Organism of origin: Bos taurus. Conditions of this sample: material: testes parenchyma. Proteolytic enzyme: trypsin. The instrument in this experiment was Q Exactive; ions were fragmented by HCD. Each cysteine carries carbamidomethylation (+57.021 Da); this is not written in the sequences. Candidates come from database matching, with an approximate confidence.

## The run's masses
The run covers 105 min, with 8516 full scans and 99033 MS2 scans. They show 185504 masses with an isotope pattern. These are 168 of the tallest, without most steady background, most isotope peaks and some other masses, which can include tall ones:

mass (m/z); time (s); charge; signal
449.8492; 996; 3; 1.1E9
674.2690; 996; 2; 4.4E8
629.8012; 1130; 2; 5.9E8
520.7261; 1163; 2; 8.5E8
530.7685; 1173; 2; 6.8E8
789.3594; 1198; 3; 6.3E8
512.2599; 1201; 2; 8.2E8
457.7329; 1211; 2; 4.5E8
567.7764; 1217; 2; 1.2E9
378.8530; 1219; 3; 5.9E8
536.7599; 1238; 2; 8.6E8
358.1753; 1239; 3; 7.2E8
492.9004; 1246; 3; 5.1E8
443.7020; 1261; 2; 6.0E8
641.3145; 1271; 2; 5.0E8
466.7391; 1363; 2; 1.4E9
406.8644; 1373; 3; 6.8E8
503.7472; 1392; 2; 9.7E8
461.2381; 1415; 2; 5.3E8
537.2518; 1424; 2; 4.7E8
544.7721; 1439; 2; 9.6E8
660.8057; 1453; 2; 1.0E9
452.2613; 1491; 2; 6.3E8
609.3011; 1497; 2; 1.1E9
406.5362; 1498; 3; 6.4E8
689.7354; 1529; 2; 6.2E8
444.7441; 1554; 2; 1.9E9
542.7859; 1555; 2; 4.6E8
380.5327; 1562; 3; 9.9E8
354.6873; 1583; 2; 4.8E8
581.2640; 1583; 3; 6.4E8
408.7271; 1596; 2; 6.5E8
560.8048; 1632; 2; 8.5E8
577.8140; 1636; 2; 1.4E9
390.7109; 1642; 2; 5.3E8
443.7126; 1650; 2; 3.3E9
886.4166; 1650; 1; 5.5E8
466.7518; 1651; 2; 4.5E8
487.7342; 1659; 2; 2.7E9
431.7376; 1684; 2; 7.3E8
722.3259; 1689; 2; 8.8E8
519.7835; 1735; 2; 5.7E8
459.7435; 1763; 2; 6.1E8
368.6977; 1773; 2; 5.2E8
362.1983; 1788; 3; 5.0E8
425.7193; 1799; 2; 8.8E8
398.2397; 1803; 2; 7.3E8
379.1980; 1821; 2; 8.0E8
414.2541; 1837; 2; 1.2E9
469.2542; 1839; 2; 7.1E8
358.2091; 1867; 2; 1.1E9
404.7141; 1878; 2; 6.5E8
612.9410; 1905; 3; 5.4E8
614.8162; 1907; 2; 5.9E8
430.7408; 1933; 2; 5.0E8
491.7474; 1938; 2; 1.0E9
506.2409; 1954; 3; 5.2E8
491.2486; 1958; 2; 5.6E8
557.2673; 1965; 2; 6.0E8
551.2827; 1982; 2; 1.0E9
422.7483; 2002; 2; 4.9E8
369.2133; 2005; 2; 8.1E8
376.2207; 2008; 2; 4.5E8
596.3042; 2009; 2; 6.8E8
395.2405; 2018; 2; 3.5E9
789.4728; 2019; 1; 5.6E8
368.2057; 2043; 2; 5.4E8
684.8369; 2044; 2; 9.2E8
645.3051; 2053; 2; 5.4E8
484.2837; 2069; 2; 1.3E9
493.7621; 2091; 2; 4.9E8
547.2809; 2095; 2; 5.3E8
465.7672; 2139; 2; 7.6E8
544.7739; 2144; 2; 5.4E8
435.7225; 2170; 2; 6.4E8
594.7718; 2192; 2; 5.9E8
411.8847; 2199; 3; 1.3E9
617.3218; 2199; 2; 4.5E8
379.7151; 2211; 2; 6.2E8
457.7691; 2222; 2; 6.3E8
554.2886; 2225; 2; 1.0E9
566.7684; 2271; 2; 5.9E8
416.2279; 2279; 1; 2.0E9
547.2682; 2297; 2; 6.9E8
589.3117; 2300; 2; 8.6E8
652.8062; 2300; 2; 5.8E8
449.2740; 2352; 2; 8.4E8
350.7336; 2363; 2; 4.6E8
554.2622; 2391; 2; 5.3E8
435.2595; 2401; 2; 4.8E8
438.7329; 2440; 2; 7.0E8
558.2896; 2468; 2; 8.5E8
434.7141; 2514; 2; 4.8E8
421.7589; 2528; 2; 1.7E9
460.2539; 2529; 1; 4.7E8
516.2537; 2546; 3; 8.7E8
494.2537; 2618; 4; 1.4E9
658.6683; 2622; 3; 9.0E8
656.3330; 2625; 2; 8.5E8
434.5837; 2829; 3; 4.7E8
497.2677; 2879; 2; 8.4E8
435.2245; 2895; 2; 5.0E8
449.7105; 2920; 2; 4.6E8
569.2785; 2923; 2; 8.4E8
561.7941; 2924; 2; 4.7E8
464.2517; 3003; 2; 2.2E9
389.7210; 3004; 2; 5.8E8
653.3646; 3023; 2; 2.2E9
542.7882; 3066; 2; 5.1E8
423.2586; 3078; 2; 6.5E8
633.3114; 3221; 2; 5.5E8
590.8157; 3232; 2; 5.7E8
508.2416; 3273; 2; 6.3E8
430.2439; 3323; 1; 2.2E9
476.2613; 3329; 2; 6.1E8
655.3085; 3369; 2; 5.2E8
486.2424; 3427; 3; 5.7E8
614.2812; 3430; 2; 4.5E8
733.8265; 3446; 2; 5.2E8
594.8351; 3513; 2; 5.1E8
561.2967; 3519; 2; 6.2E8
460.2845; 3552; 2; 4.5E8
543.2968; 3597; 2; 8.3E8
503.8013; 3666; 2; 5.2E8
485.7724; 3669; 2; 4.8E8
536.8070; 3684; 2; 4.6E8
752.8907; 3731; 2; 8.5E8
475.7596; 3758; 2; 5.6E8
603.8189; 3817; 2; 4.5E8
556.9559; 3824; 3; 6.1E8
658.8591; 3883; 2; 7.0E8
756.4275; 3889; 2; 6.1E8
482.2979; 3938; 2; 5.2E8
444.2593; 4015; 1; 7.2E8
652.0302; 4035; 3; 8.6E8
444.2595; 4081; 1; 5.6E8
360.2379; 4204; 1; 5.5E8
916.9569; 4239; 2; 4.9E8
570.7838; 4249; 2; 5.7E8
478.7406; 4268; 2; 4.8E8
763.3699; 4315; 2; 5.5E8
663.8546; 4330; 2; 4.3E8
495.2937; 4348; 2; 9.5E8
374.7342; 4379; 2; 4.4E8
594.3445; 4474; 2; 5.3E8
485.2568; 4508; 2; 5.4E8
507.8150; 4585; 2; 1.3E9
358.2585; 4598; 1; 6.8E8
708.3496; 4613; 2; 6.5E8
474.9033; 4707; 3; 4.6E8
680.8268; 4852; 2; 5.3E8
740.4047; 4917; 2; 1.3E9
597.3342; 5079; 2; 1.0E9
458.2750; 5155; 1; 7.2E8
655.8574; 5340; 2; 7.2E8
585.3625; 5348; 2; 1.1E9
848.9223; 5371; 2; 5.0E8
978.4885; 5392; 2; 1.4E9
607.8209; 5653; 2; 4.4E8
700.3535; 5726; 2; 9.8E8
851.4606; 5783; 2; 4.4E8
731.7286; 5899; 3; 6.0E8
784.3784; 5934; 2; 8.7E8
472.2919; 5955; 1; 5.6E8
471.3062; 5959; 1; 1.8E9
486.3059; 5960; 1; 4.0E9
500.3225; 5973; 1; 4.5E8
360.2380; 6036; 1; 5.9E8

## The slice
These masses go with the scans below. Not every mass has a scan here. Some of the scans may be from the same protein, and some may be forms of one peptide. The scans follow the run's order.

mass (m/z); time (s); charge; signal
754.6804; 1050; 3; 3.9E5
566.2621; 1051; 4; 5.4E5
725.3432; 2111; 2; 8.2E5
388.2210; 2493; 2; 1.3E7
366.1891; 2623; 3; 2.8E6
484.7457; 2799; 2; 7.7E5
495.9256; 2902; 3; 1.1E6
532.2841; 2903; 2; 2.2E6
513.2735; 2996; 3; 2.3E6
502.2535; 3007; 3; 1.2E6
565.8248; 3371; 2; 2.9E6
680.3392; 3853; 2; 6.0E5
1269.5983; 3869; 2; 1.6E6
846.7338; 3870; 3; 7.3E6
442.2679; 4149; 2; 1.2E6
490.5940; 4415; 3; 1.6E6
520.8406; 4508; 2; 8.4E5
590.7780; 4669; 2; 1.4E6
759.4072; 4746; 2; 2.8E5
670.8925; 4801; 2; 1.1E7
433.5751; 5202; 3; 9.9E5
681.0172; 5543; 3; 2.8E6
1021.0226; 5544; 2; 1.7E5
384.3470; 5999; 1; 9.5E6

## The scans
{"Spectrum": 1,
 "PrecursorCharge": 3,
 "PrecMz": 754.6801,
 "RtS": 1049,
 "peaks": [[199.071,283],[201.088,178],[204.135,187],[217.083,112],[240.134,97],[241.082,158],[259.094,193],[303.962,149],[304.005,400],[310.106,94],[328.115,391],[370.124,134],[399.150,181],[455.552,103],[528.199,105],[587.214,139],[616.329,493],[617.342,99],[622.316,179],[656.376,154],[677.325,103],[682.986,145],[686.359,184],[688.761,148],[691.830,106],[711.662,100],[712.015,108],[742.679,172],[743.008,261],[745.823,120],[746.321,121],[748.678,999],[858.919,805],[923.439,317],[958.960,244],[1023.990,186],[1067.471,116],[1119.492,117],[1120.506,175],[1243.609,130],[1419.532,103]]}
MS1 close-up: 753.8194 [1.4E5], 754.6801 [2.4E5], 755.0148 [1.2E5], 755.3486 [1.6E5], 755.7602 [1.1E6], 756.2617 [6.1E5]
Annotated peaks:
- 204.135: y2 +GK
- 616.329: y6
- 1243.609: y12
- 622.316: y12++
- 686.359: y13++ +K
- 858.919: y16++ +SEE
- 923.439: y17++ +E
- 958.960: y18++ +A
- 711.662: y20+++ +SE
- 217.083: b2 +ES
- 199.071: b2-H2O
- 328.115: b3-H2O
- 399.150: b4-H2O
- 528.199: b5-H2O
- 748.678: precursor-H2O+++
- 201.088: int EA
- 241.082: int EE-H2O
- 259.094: int EE
Match: ESEAESEEKPESEGKPVSEGK - 90%
Source protein: Transcription elongation factor A protein-like 4 (TCEAL4, A0AAA9TRF8)

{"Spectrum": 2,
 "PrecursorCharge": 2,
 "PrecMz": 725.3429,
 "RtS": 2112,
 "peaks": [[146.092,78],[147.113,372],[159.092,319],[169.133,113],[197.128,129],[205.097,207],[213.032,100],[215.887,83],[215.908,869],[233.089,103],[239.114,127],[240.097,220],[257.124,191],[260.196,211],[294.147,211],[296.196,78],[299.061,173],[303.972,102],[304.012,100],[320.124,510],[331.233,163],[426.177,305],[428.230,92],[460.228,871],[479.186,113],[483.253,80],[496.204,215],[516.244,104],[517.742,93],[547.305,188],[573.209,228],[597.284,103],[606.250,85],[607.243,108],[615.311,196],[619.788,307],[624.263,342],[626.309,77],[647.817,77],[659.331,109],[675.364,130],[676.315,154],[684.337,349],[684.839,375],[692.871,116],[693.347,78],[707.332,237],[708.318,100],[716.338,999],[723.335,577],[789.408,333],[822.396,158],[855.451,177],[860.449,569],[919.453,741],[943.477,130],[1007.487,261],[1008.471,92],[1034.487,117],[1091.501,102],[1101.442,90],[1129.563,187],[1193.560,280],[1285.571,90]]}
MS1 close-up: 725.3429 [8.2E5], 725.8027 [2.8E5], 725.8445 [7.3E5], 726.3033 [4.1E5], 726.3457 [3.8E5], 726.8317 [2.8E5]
Annotated peaks:
- 147.113: y1 +K
- 260.196: y2 +L
- 331.233: y3 +A
- 547.305: y5 +SE
- 675.364: y6 +Q
- 789.408: y7 +N
- 860.449: y8 +A
- 1007.487: y9 +M[+15.9949]
- 1193.560: y10 +W
- 597.284: y10++
- 257.124: b2 +QQ
- 943.477: y9-CH4SO
- 1129.563: y10-CH4SO
- 239.114: b2-H2O
- 240.097: b2-NH3
- 426.177: b3-NH3
- 573.209: b4-NH3
- 1101.442: b9-H2O
- 1285.571: b11-H2O
- 693.347: precursor-CH4SO++
- 716.338: precursor-H2O++
- 159.092: imm(W)
Match: QQWM[+15.9949]ANQSEALK - 99%
Source protein: Interferon regulatory factor 2 binding protein like (IRF2BPL, A0ABI0NYR9)

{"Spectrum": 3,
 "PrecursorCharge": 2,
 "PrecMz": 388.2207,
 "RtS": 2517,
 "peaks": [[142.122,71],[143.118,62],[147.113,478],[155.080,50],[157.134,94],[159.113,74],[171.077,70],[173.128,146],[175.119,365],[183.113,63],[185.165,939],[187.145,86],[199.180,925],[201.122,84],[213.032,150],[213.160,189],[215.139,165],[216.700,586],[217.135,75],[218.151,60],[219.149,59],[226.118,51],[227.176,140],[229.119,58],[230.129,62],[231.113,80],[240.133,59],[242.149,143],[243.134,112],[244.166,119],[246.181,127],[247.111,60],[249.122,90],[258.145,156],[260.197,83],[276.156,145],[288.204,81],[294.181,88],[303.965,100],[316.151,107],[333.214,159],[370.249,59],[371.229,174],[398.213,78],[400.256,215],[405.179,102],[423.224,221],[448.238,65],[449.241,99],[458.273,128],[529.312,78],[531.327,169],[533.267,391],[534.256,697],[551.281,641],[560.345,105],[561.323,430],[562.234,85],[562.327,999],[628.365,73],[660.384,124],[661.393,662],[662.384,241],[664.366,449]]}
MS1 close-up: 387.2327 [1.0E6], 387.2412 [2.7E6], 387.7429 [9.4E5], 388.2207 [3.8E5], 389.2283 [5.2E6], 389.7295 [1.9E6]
Annotated peaks: no ion series assigned
Match: not identified

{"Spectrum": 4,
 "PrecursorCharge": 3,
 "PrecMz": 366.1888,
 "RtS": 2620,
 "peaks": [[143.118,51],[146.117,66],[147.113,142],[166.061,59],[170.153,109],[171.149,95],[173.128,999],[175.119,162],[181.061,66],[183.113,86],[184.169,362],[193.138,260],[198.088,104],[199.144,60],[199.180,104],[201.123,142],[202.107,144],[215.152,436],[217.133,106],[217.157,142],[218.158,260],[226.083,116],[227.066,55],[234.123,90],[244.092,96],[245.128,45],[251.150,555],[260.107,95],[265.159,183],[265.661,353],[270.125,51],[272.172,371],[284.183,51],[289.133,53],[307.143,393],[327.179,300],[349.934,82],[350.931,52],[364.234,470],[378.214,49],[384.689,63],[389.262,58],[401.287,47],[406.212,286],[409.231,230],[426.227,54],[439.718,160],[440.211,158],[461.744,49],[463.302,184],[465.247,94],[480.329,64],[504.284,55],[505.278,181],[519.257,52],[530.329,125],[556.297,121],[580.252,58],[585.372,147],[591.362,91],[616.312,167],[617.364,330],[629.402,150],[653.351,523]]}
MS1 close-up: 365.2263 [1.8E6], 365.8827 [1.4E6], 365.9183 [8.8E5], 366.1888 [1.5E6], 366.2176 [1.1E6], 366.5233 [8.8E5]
Annotated peaks:
- 175.119: y1 +R
- 272.172: y2 +P
- 409.231: y3 +H
- 556.297: y4 +F
- 653.351: y5 +P
- 327.179: y5++
- 384.689: y6++ +D
- 201.123: b2 +SL
- 439.718: y7-H2O++
- 440.211: y7-NH3++
- 183.113: b2-H2O
- 173.128: a2
Match: SLQDPFHPR - 99%
Source protein: Transcription elongation factor A protein-like 4 (TCEAL4, A0AAA9TRF8)

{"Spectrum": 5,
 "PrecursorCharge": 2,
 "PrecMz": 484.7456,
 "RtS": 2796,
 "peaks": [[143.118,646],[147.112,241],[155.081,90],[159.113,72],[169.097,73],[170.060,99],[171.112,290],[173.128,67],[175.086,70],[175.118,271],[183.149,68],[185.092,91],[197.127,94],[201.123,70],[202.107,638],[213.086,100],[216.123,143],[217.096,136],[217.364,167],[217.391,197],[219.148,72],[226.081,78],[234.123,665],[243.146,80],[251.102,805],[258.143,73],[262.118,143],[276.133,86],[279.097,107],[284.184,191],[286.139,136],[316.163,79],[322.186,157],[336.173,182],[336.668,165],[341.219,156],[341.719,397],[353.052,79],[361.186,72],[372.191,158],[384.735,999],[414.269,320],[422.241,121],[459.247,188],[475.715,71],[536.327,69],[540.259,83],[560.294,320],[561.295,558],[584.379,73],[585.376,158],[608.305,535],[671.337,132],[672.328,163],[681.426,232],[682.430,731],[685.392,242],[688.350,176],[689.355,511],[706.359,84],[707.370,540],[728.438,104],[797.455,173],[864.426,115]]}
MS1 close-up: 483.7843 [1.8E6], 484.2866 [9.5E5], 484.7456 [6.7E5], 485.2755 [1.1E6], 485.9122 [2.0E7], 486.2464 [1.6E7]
Annotated peaks:
- 147.112: y1 +K
- 422.241: y3 +FQ
- 608.305: y5 +GE
- 707.370: y6 +V
- 262.118: b2 +NF
- 361.186: b3 +V
- 258.143: y2-NH3
- 689.355: y6-H2O
- 234.123: a2
Match: NFVGEFQK - 90%
Source protein: E3 ubiquitin-protein ligase (DTX3L, E1BH71)
Probable co-eluting peptide: AVDPGLPAVK [z=2] - b2 171.112, b3 286.139, y4 414.269, y6 584.379, y7 681.426

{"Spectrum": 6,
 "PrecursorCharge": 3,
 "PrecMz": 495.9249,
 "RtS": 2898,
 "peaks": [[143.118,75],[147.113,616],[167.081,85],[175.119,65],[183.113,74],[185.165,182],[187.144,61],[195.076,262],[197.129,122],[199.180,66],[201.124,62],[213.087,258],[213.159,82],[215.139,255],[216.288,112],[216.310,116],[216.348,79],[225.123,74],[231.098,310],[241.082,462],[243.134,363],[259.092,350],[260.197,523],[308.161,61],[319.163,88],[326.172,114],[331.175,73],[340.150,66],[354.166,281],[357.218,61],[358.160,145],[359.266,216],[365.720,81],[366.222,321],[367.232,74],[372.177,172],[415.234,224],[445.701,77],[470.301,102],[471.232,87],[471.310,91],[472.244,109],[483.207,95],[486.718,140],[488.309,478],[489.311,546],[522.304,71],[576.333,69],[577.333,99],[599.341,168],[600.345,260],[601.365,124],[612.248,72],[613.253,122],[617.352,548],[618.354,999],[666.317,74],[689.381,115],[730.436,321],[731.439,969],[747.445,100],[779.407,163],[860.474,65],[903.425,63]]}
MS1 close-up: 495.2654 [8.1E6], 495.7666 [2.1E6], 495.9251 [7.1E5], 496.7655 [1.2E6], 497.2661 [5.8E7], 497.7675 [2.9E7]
Annotated peaks:
- 147.113: y1 +K
- 260.197: y2 +L
- 903.425: y7
- 340.150: b3-NH3
Match: LNELLTHM[+15.9949]EELK - 90%
Source protein: Regulator of microtubule dynamics protein 2 (RMDN2, Q2TBQ7)
Probable co-eluting peptide: EELEEVIK [z=2] - b2 259.092, y3 359.266, b3 372.177, y4 488.309, y5 617.352, y6 730.436

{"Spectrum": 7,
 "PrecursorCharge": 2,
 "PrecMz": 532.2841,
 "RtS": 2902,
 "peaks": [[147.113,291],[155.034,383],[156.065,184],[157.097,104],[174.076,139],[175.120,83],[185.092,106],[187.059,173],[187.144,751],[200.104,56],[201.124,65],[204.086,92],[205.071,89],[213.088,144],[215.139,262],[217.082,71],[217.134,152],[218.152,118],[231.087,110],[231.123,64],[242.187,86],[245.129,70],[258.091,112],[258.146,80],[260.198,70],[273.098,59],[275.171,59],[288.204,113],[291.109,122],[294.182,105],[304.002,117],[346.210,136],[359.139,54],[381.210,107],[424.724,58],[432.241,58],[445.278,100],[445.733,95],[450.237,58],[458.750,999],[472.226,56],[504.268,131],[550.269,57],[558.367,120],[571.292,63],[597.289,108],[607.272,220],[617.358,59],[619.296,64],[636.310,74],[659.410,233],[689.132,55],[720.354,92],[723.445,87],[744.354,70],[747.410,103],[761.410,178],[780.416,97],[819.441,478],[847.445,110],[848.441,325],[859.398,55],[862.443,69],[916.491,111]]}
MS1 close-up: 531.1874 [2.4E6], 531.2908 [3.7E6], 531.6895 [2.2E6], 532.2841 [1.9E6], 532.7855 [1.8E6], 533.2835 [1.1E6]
Annotated peaks:
- 147.113: y1 +K
- 275.171: y2 +Q
- 346.210: y3 +A
- 445.278: y4 +V
- 558.367: y5 +L
- 659.410: y6 +T
- 819.441: y7 +C
- 916.491: y8 +P
- 458.750: y8++
- 245.129: b2 +FP
- 619.296: b5 +CTL
- 258.146: y2-NH3
- 450.237: y8-NH3++
- 217.134: a2
- 359.139: int PCT
- 472.226: int PCTL
- 571.292: int PCTLV
Match: FPCTLVAQK - 99%
Source protein: Inosine triphosphate pyrophosphatase (ITPA, Q2KIC5)

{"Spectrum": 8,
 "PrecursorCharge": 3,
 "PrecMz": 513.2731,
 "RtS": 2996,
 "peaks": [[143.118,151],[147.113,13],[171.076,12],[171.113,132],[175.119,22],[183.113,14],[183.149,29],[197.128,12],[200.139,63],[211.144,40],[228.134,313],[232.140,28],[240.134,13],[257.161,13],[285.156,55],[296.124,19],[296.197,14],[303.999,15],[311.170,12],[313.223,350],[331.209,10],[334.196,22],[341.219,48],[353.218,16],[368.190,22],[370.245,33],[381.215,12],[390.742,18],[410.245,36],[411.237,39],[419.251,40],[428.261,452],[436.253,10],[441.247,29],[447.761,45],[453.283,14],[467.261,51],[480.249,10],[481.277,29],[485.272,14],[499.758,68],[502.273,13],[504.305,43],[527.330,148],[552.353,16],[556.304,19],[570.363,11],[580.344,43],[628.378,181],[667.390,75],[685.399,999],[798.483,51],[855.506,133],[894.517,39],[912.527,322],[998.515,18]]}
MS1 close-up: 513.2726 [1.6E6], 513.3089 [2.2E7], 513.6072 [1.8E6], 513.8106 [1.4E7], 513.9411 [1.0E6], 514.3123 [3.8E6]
Annotated peaks:
- 147.113: y1 +K
- 480.249: y4 +TMT
- 998.515: y9
- 499.758: y9++
- 556.304: y10++ +L
- 441.247: y12+++ +PL
- 296.124: b3-H2O
Match: ESPLLPANHVTMTK - 90%
Source protein: Isoleucine--tRNA ligase, mitochondrial (IARS2, G3MWG4)

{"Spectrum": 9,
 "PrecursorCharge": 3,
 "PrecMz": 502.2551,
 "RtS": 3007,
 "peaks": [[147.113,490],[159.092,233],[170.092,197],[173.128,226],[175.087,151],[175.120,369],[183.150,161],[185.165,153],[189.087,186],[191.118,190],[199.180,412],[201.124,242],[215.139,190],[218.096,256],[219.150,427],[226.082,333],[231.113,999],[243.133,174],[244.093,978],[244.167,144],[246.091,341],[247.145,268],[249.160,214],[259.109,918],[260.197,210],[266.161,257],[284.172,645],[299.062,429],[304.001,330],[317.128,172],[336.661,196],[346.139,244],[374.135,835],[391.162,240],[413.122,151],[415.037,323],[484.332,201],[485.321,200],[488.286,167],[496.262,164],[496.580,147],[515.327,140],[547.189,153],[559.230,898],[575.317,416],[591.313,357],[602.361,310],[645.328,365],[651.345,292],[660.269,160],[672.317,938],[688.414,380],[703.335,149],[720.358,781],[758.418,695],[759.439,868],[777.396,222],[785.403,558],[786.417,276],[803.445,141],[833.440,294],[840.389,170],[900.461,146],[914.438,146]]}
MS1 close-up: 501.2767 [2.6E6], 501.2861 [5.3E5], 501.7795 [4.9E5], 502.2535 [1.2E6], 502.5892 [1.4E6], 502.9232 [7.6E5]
Annotated peaks:
- 147.113: y1 +K
- 284.172: y2 +H
- 559.230: y4 +CD
- 672.317: y5 +L
- 336.661: y5++
- 785.403: y6 +L
- 914.438: y7 +E
- 591.313: b5
- 720.358: b6 +E
- 833.440: b7 +L
- 266.161: y2-H2O
- 703.335: b6-NH3
- 496.580: precursor-NH3+++
- 413.122: int CDH
Match: KVESFELLCDHK - 99%
Source protein: Regulator of microtubule dynamics protein 2 (RMDN2, Q2TBQ7)

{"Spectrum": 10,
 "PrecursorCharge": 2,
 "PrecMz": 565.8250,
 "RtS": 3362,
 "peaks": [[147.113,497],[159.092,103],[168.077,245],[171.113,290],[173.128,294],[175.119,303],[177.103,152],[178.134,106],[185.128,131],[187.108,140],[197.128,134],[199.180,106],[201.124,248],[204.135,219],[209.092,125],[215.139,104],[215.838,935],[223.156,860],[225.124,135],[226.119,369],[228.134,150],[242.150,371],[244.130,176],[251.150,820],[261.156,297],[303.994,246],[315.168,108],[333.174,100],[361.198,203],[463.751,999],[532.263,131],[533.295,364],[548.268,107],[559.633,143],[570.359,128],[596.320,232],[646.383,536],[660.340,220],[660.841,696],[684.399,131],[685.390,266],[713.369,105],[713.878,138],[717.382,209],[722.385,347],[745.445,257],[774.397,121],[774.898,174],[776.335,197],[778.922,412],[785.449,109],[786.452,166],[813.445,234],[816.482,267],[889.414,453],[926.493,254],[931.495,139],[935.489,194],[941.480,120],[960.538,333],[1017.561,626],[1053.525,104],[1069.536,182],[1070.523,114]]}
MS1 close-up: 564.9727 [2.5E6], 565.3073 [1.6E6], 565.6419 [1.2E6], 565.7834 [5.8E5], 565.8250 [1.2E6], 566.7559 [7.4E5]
Annotated peaks:
- 147.113: y1 +K
- 204.135: y2 +G
- 333.174: y3 +E
- 533.295: y5 +SL
- 646.383: y6 +I
- 745.445: y7 +V
- 816.482: y8 +A
- 960.538: y10 +GS
- 1017.561: y11 +G
- 171.113: b2 +LG
- 228.134: b3 +G
- 315.168: b4 +S
- 685.390: b8
- 187.108: y2-NH3
Match: LGGSAVISLEGK - 99%
Source protein: Cofilin-1 (CFL1, Q5E9F7)

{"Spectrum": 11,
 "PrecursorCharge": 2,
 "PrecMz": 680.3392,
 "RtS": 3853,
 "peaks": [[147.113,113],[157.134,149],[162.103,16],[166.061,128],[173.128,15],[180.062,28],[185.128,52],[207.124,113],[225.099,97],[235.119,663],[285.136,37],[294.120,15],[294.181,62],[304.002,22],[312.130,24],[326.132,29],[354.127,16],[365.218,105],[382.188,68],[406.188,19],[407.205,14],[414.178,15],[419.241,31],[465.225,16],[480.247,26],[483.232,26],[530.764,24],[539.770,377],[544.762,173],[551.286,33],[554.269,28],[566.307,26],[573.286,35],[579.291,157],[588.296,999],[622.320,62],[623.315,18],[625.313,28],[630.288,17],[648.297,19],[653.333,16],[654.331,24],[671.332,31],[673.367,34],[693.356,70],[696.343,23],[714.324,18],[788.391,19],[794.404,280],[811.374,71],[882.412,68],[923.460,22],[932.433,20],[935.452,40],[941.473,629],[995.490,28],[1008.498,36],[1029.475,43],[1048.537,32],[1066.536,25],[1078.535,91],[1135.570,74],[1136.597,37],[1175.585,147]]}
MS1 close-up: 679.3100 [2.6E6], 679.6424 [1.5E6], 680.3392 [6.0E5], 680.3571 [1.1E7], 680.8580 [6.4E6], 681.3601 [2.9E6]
Annotated peaks:
- 673.367: y7
- 788.391: y8 +D
- 935.452: y9 +F
- 1048.537: y10 +I
- 1135.570: y11 +S
- 225.099: b2 +SH
- 312.130: b3 +S
- 294.120: b3-H2O
- 407.205: b4-H2O
- 554.269: b5-H2O
- 671.332: precursor-H2O++
Match: SHSIFDGLEGAAR - 85%
Source protein: U5 small nuclear ribonucleoprotein TSSC4 (TSSC4, Q1LZD3)
Probable co-eluting peptide: AIPHFTAAADAFK [z=2] - y1 147.113, b2 185.128, y2 294.181, y3 365.218, b4 419.241, y4 480.247, y5 551.286, b5 566.307, y6 622.320, y7 693.356, y8 794.404, y9 941.473, b10 995.490, b11 1066.536, y10 1078.535, y11 1175.585

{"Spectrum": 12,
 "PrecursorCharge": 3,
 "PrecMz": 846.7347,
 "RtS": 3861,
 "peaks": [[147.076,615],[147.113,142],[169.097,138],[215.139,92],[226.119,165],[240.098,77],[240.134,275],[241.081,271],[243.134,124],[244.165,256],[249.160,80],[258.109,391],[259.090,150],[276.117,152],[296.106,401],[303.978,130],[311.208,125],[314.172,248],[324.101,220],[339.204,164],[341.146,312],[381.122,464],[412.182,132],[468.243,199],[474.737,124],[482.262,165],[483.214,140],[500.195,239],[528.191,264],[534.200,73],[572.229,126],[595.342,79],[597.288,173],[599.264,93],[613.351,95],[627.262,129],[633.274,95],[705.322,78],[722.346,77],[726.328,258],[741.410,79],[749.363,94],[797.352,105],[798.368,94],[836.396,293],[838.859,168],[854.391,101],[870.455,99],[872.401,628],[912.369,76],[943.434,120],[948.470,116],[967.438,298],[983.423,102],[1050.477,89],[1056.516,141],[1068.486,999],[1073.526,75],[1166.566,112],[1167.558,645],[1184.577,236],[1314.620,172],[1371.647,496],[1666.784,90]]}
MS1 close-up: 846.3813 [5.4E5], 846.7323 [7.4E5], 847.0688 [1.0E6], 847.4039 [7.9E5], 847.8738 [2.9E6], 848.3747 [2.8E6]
Annotated peaks:
- 147.076: y1 +Q
- 276.117: y2 +E
- 534.200: y4 +EE
- 633.274: y5 +V
- 872.401: y8 +PAA
- 943.434: y9 +A
- 243.134: b2 +LE
- 314.172: b3 +A
- 613.351: b6 +LSV
- 741.410: b7 +Q
- 870.455: b8 +E
- 1056.516: b10 +GE
- 1184.577: b11 +Q
- 1666.784: b16
- 258.109: y2-H2O
- 259.090: y2-NH3
- 854.391: y8-H2O
- 595.342: b6-H2O
- 1166.566: b11-H2O
- 1167.558: b11-NH3
- 215.139: a2
- 240.134: int AAP
- 339.204: int PAAV
- 341.146: int PQD
- 412.182: int GEQP
- 468.243: int PAAVE
- 597.288: int PAAVEE
Match: LEALSVQEGEQPQDAAPAAVEEEQ - 99%
Source protein: Ran-specific GTPase-activating protein (RANBP1, Q3T0M7)

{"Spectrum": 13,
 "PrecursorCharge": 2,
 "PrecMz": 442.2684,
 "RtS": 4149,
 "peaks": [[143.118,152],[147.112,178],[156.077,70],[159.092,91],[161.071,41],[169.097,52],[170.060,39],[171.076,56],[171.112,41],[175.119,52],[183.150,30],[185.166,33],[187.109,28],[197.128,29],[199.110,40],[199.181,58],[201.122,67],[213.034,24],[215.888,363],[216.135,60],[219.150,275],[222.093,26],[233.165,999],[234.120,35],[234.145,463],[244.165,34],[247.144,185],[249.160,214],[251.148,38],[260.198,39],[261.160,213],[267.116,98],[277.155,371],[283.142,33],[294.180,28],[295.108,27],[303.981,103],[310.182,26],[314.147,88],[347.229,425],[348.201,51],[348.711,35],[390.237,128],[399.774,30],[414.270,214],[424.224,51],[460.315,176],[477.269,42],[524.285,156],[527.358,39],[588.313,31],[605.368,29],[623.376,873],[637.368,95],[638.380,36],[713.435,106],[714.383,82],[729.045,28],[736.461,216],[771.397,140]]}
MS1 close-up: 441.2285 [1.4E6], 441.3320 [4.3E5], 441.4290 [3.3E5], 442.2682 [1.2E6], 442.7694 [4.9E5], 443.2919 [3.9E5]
Annotated peaks:
- 147.112: y1 +K
- 234.145: y2 +S
- 347.229: y3 +I
- 460.315: y4 +I
- 623.376: y5 +Y
- 736.461: y6 +L
- 261.160: b2 +FL
- 424.224: b3 +Y
- 216.135: y2-H2O
- 605.368: y5-H2O
- 233.165: a2
- 201.122: int IS
- 249.160: int LY-CO
- 277.155: int LY
- 390.237: int LYI
- 477.269: int YIIS
Match: FLYIISK - 99%
Source protein: Tubulin-specific chaperone D (TBCD, Q28205)

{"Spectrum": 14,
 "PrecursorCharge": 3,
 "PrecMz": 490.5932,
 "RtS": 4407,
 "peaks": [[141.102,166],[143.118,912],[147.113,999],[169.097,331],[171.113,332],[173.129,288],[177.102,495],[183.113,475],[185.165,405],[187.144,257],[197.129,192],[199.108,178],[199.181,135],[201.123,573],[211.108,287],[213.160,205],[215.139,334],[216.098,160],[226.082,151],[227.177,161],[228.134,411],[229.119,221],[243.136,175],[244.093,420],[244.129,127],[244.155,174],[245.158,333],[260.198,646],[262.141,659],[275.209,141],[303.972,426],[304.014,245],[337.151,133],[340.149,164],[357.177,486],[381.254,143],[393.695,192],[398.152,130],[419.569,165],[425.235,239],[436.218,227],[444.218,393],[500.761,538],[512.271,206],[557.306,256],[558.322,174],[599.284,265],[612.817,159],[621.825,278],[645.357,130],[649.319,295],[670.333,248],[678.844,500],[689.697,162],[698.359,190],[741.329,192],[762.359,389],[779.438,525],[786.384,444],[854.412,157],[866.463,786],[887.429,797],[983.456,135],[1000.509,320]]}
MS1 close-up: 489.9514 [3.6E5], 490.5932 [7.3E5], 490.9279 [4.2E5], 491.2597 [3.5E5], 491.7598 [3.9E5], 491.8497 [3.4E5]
Compared with scan 6, the neutral mass is about 16.00 Da lighter. Recurring here: that scan's y1 and y2. Shifted by that mass: that scan's y7 to 887.429.
Annotated peaks:
- 147.113: y1 +K
- 260.198: y2 +L
- 649.319: y5 +MEE
- 786.384: y6 +H
- 393.695: y6++
- 887.429: y7 +T
- 444.218: y7++
- 1000.509: y8 +L
- 500.761: y8++
- 557.306: y9++ +L
- 621.825: y10++ +E
- 678.844: y11++ +N
- 228.134: b2 +LN
- 357.177: b3 +E
- 612.817: y10-H2O++
- 670.333: y11-NH3++
- 211.108: b2-NH3
- 340.149: b3-NH3
- 398.152: int HME
Match: LNELLTHMEELK - 99%
Source protein: Regulator of microtubule dynamics protein 2 (RMDN2, Q2TBQ7)

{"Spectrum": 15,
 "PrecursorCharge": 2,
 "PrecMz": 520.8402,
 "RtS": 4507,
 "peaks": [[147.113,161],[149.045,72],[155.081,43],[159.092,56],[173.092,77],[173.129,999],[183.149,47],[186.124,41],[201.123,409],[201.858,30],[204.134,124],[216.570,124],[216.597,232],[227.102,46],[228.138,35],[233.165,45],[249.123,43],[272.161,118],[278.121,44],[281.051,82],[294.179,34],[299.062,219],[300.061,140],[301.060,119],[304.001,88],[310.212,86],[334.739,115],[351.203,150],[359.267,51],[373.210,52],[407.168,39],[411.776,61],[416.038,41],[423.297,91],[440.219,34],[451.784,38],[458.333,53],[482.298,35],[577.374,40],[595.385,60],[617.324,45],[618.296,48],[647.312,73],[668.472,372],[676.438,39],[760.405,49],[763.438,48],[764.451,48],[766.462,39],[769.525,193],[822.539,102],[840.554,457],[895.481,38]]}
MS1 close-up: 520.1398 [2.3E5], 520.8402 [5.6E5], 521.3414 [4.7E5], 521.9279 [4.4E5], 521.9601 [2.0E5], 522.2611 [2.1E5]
Annotated peaks:
- 147.113: y1 +K
- 359.267: y3 +LV
- 458.333: y4 +V
- 668.472: y6 +PI
- 334.739: y6++
- 769.525: y7 +T
- 840.554: y8 +A
- 201.123: b2 +SL
- 272.161: b3 +A
- 373.210: b4 +T
- 822.539: y8-H2O
- 411.776: y8-H2O++
- 173.129: a2
- 155.081: int AT-H2O
- 173.092: int AT
- 310.212: int PIV
- 423.297: int PIVL
Match: SLATPIVLVK - 99%
Source protein: Villin like (VILL, A0A3Q1M397)

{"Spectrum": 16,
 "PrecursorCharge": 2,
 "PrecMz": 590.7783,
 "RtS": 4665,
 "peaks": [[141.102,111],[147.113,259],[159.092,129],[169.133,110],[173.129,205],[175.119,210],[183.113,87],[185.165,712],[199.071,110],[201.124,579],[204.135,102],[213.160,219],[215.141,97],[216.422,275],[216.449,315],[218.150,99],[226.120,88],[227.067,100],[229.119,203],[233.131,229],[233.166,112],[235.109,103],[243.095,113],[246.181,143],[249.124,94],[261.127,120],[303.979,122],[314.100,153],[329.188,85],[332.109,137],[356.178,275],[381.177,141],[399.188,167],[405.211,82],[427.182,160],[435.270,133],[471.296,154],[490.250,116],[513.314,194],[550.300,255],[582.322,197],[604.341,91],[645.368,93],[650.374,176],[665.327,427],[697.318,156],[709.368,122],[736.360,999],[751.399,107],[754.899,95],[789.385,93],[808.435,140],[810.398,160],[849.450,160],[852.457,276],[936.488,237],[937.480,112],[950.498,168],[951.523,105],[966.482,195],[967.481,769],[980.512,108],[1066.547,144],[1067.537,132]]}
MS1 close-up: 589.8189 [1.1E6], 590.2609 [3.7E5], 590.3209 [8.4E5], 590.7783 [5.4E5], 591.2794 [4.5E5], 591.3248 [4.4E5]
Annotated peaks:
- 175.119: y1 +R
- 435.270: y3 +LF
- 550.300: y4 +D
- 665.327: y5 +D
- 736.360: y6 +A
- 849.450: y7 +L
- 936.488: y8 +S
- 332.109: b3 +EDS
- 227.067: b2-H2O
- 314.100: b3-H2O
- 427.182: b4-H2O
Match: EDSLADDLFR - 99%
Source protein: Nibrin (NBN, F6PSE2)

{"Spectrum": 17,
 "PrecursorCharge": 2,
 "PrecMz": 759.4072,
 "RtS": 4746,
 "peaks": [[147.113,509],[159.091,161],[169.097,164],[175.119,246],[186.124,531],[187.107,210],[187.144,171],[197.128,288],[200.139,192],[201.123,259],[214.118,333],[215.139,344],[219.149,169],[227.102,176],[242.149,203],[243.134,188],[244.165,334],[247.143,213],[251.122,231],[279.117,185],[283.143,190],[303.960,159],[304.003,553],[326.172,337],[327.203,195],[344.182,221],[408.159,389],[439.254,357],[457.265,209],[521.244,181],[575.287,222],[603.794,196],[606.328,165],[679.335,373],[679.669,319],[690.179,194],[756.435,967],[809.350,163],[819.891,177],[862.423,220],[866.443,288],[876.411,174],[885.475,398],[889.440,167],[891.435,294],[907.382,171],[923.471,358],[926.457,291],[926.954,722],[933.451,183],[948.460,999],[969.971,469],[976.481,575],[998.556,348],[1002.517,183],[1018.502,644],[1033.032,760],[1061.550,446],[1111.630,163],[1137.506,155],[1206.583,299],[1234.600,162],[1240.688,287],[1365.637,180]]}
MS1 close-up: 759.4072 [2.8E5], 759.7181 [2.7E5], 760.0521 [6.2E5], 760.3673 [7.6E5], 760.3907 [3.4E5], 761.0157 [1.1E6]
Annotated peaks:
- 147.113: y1 +K
- 891.435: y9
- 948.460: y10 +G
- 1061.550: y11 +L
- 243.134: b2 +EL
- 344.182: b3 +T
- 457.265: b4 +L
- 200.139: y2-H2O
- 201.123: y2-NH3
- 326.172: b3-H2O
- 439.254: b4-H2O
- 215.139: a2
Match: ELTLLGTADDISAAK - 90%
Source protein: E3 ubiquitin-protein ligase (DTX3L, E1BH71)

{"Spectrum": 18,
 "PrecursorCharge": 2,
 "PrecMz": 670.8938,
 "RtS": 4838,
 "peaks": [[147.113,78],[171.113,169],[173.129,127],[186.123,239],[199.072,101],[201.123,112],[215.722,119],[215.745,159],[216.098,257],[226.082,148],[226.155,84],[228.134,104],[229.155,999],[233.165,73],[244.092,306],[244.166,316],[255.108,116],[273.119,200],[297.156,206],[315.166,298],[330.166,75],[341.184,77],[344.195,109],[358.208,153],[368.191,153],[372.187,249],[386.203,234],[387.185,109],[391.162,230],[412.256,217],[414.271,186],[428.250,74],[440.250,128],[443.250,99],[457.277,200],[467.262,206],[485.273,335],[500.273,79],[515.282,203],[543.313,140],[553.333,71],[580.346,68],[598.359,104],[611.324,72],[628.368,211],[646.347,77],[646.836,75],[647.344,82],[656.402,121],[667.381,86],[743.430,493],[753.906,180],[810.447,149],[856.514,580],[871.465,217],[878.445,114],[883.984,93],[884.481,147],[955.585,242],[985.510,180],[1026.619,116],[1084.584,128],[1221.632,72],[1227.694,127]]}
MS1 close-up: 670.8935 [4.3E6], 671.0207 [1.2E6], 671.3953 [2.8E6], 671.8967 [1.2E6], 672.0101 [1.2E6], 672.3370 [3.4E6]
Against scan 10, the neutral mass is about 210.14 Da heavier. Recurring here: that scan's b2, b3 and b4. Shifted by that mass: that scan's y2 to 414.271 (y4 here), y3 to 543.313 (y5 here), y5 to 743.430 (y7 here), y6 to 856.514 (y8 here), y7 to 955.585 (y9 here).
Annotated peaks:
- 229.155: y2 +PL
- 414.271: y4 +GK
- 543.313: y5 +E
- 656.402: y6 +L
- 743.430: y7 +S
- 856.514: y8 +I
- 955.585: y9 +V
- 1026.619: y10 +A
- 1227.694: y13 +GGS
- 171.113: b2 +LG
- 228.134: b3 +G
- 315.166: b4 +S
- 386.203: b5 +A
- 485.273: b6 +V
- 598.359: b7 +I
- 297.156: b4-H2O
- 368.191: b5-H2O
- 467.262: b6-H2O
- 580.346: b7-H2O
- 667.381: b8-H2O
- 358.208: a5
- 457.277: a6
- 173.129: int IS-CO
- 186.123: int GK
- 201.123: int IS
- 216.098: int GSA
- 226.155: int KP
- 273.119: int GGSA
- 330.166: int SLE
- 387.185: int SLEG
- 428.250: int LEGK
- 443.250: int ISLE
Match: LGGSAVISLEGKPL - 99%
Source protein: Cofilin-1 (CFL1, Q5E9F7)
Probable co-eluting peptide: NEFITLAHVNPQSFPAPK [z=3] - y1 147.113, b2 244.092, y2 244.166, b3 391.162, y4 412.256, y8 871.465, y9 985.510, y10 1084.584, y11 1221.632

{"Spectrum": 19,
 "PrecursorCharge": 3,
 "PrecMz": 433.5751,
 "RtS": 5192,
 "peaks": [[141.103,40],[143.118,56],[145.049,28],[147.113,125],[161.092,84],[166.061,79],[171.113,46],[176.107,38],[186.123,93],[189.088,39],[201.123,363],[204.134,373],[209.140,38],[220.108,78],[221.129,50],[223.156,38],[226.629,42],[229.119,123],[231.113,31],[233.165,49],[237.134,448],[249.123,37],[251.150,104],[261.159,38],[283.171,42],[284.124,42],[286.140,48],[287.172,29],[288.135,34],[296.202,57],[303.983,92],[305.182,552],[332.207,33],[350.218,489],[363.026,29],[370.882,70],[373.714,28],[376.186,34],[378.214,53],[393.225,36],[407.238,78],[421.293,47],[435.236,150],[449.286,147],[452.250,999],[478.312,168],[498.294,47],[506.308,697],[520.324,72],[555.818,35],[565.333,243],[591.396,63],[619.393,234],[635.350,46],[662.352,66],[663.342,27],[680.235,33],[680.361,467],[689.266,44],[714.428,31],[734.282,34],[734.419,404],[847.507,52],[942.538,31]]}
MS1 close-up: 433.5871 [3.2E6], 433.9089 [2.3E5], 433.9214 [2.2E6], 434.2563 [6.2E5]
Annotated peaks:
- 147.113: y1 +K
- 714.428: y6
- 942.538: y8 +DL
- 555.818: y10++ +PA
- 370.882: y10+++
- 189.088: b2 +TS
- 286.140: b3 +P
- 161.092: a2
Match: TSPADLVHLAFK - 90%
Source protein: Tubulin-specific chaperone D (TBCD, Q28205)
Probable co-eluting peptide: VHLVGIDIFTGK [z=3] - y2 204.134, b2 237.134, y3 305.182, b3 350.218, b4 449.286, y4 452.250, b5 506.308, y5 565.333, b6 619.393, y6 680.361, b7 734.419, b8 847.507

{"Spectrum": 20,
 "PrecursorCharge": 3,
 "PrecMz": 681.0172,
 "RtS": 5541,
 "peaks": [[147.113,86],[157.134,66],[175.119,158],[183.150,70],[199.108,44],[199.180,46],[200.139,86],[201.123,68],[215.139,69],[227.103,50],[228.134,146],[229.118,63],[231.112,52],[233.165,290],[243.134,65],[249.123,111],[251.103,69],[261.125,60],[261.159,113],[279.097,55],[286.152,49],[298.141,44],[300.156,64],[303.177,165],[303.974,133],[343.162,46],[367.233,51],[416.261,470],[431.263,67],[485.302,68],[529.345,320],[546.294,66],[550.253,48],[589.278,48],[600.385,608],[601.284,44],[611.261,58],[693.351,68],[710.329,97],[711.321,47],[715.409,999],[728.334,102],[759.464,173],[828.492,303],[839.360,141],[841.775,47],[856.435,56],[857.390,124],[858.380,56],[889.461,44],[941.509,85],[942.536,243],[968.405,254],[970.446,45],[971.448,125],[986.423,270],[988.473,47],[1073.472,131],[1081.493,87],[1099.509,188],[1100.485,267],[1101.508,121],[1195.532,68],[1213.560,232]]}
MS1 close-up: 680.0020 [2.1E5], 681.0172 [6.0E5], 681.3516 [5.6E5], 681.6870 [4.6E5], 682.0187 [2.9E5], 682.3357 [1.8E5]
Annotated peaks:
- 175.119: y1 +R
- 303.177: y2 +Q
- 416.261: y3 +I
- 529.345: y4 +L
- 600.385: y5 +A
- 715.409: y6 +D
- 828.492: y7 +L
- 942.536: y8 +N
- 728.334: b6
- 857.390: b7 +E
- 986.423: b8 +E
- 1099.509: b9 +L
- 550.253: b9++
- 1213.560: b10 +N
- 286.152: y2-NH3
- 611.261: b5-H2O
- 710.329: b6-H2O
- 711.321: b6-NH3
- 839.360: b7-H2O
- 968.405: b8-H2O
- 1081.493: b9-H2O
- 1195.532: b10-H2O
- 249.123: a2
- 200.139: int LN-CO
- 201.123: int VE-CO
- 215.139: int EL-CO
- 228.134: int LN
- 229.118: int VE
- 243.134: int EL
- 300.156: int LDA
- 343.162: int NLD
Match: EFNTHVEELNLDALIQR - 99%
Source protein: Regulator of microtubule dynamics protein 2 (RMDN2, Q2TBQ7)

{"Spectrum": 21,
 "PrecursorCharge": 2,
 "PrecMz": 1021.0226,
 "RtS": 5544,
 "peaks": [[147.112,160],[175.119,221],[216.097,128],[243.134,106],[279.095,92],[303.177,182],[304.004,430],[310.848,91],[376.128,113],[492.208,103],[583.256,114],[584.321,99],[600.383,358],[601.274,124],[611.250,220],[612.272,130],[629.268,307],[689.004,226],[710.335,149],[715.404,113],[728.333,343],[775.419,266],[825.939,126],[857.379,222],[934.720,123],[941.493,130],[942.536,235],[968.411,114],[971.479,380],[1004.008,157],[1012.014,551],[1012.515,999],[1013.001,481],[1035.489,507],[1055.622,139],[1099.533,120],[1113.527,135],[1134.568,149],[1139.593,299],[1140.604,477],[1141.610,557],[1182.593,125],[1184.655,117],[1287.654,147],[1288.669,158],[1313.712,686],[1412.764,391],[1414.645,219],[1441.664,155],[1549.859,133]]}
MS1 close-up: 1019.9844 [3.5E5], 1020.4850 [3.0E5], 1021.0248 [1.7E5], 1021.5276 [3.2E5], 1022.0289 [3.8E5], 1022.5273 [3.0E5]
The same neutral mass as scan 20, in a different charge state and at about the same time. Recurring here: scan 20's b6, b7, y1, y2, y5, y6 and y8.
Annotated peaks:
- 175.119: y1 +R
- 303.177: y2 +Q
- 600.383: y5 +ALI
- 715.404: y6 +D
- 942.536: y8 +NL
- 1055.622: y9 +L
- 1184.655: y10 +E
- 1313.712: y11 +E
- 1412.764: y12 +V
- 1549.859: y13 +H
- 775.419: y13++
- 825.939: y14++ +T
- 492.208: b4
- 629.268: b5 +H
- 728.333: b6 +V
- 857.379: b7 +E
- 1441.664: b12
- 584.321: y10-NH3++
- 611.250: b5-H2O
- 710.335: b6-H2O
- 968.411: b8-H2O
- 601.274: a5
- 1012.014: precursor-H2O++
- 1012.515: precursor-NH3++
- 216.097: int NT
- 243.134: int EL
Match: EFNTHVEELNLDALIQR - 99%
Source protein: Regulator of microtubule dynamics protein 2 (RMDN2, Q2TBQ7)

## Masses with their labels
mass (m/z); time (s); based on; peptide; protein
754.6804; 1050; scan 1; ESEAESEEKPESEGKPVSEGK; TCEAL4
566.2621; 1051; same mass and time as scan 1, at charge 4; ESEAESEEKPESEGKPVSEGK; TCEAL4
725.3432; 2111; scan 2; QQWM[+15.9949]ANQSEALK; IRF2BPL
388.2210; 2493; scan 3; not assigned; -
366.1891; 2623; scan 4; SLQDPFHPR; TCEAL4
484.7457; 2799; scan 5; NFVGEFQK; DTX3L
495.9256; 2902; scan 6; LNELLTHM[+15.9949]EELK; RMDN2
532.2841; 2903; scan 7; FPCTLVAQK; ITPA
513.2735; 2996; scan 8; ESPLLPANHVTMTK; IARS2
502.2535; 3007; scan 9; KVESFELLCDHK; RMDN2
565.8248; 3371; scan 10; LGGSAVISLEGK; CFL1
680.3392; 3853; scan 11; SHSIFDGLEGAAR; TSSC4
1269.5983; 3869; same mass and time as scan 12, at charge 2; LEALSVQEGEQPQDAAPAAVEEEQ; RANBP1
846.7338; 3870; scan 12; LEALSVQEGEQPQDAAPAAVEEEQ; RANBP1
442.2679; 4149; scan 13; FLYIISK; TBCD
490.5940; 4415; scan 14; LNELLTHMEELK; RMDN2
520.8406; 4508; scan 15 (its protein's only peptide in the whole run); SLATPIVLVK; VILL (rests on one peptide)
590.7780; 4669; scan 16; EDSLADDLFR; NBN
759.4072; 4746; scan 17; ELTLLGTADDISAAK; DTX3L
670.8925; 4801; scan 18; LGGSAVISLEGKPL; CFL1
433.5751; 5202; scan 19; TSPADLVHLAFK; TBCD
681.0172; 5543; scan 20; EFNTHVEELNLDALIQR; RMDN2
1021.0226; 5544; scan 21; EFNTHVEELNLDALIQR; RMDN2
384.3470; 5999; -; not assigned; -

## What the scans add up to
- Scans 1 and 4: 2 peptides of Transcription elongation factor A protein-like 4 (TCEAL4, A0AAA9TRF8). These scans cover residues 187-207 and 295-303 of its 325 residues.
- Scans 5 and 17: 2 peptides of E3 ubiquitin-protein ligase (DTX3L, E1BH71). These scans cover residues 292-299 and 339-353 of its 739 residues.
- Scans 6, 9, 14, 20 and 21: 3 peptides of Regulator of microtubule dynamics protein 2 (RMDN2, Q2TBQ7). These scans cover residues 79-90, 169-185 and 196-207 of its 410 residues.
- Scans 10 and 18: 2 peptides of Cofilin-1 (CFL1, Q5E9F7). These scans cover residues 153-166 of its 166 residues.
- Scans 13 and 19: 2 peptides of Tubulin-specific chaperone D (TBCD, Q28205). These scans cover residues 101-119 of its 1199 residues.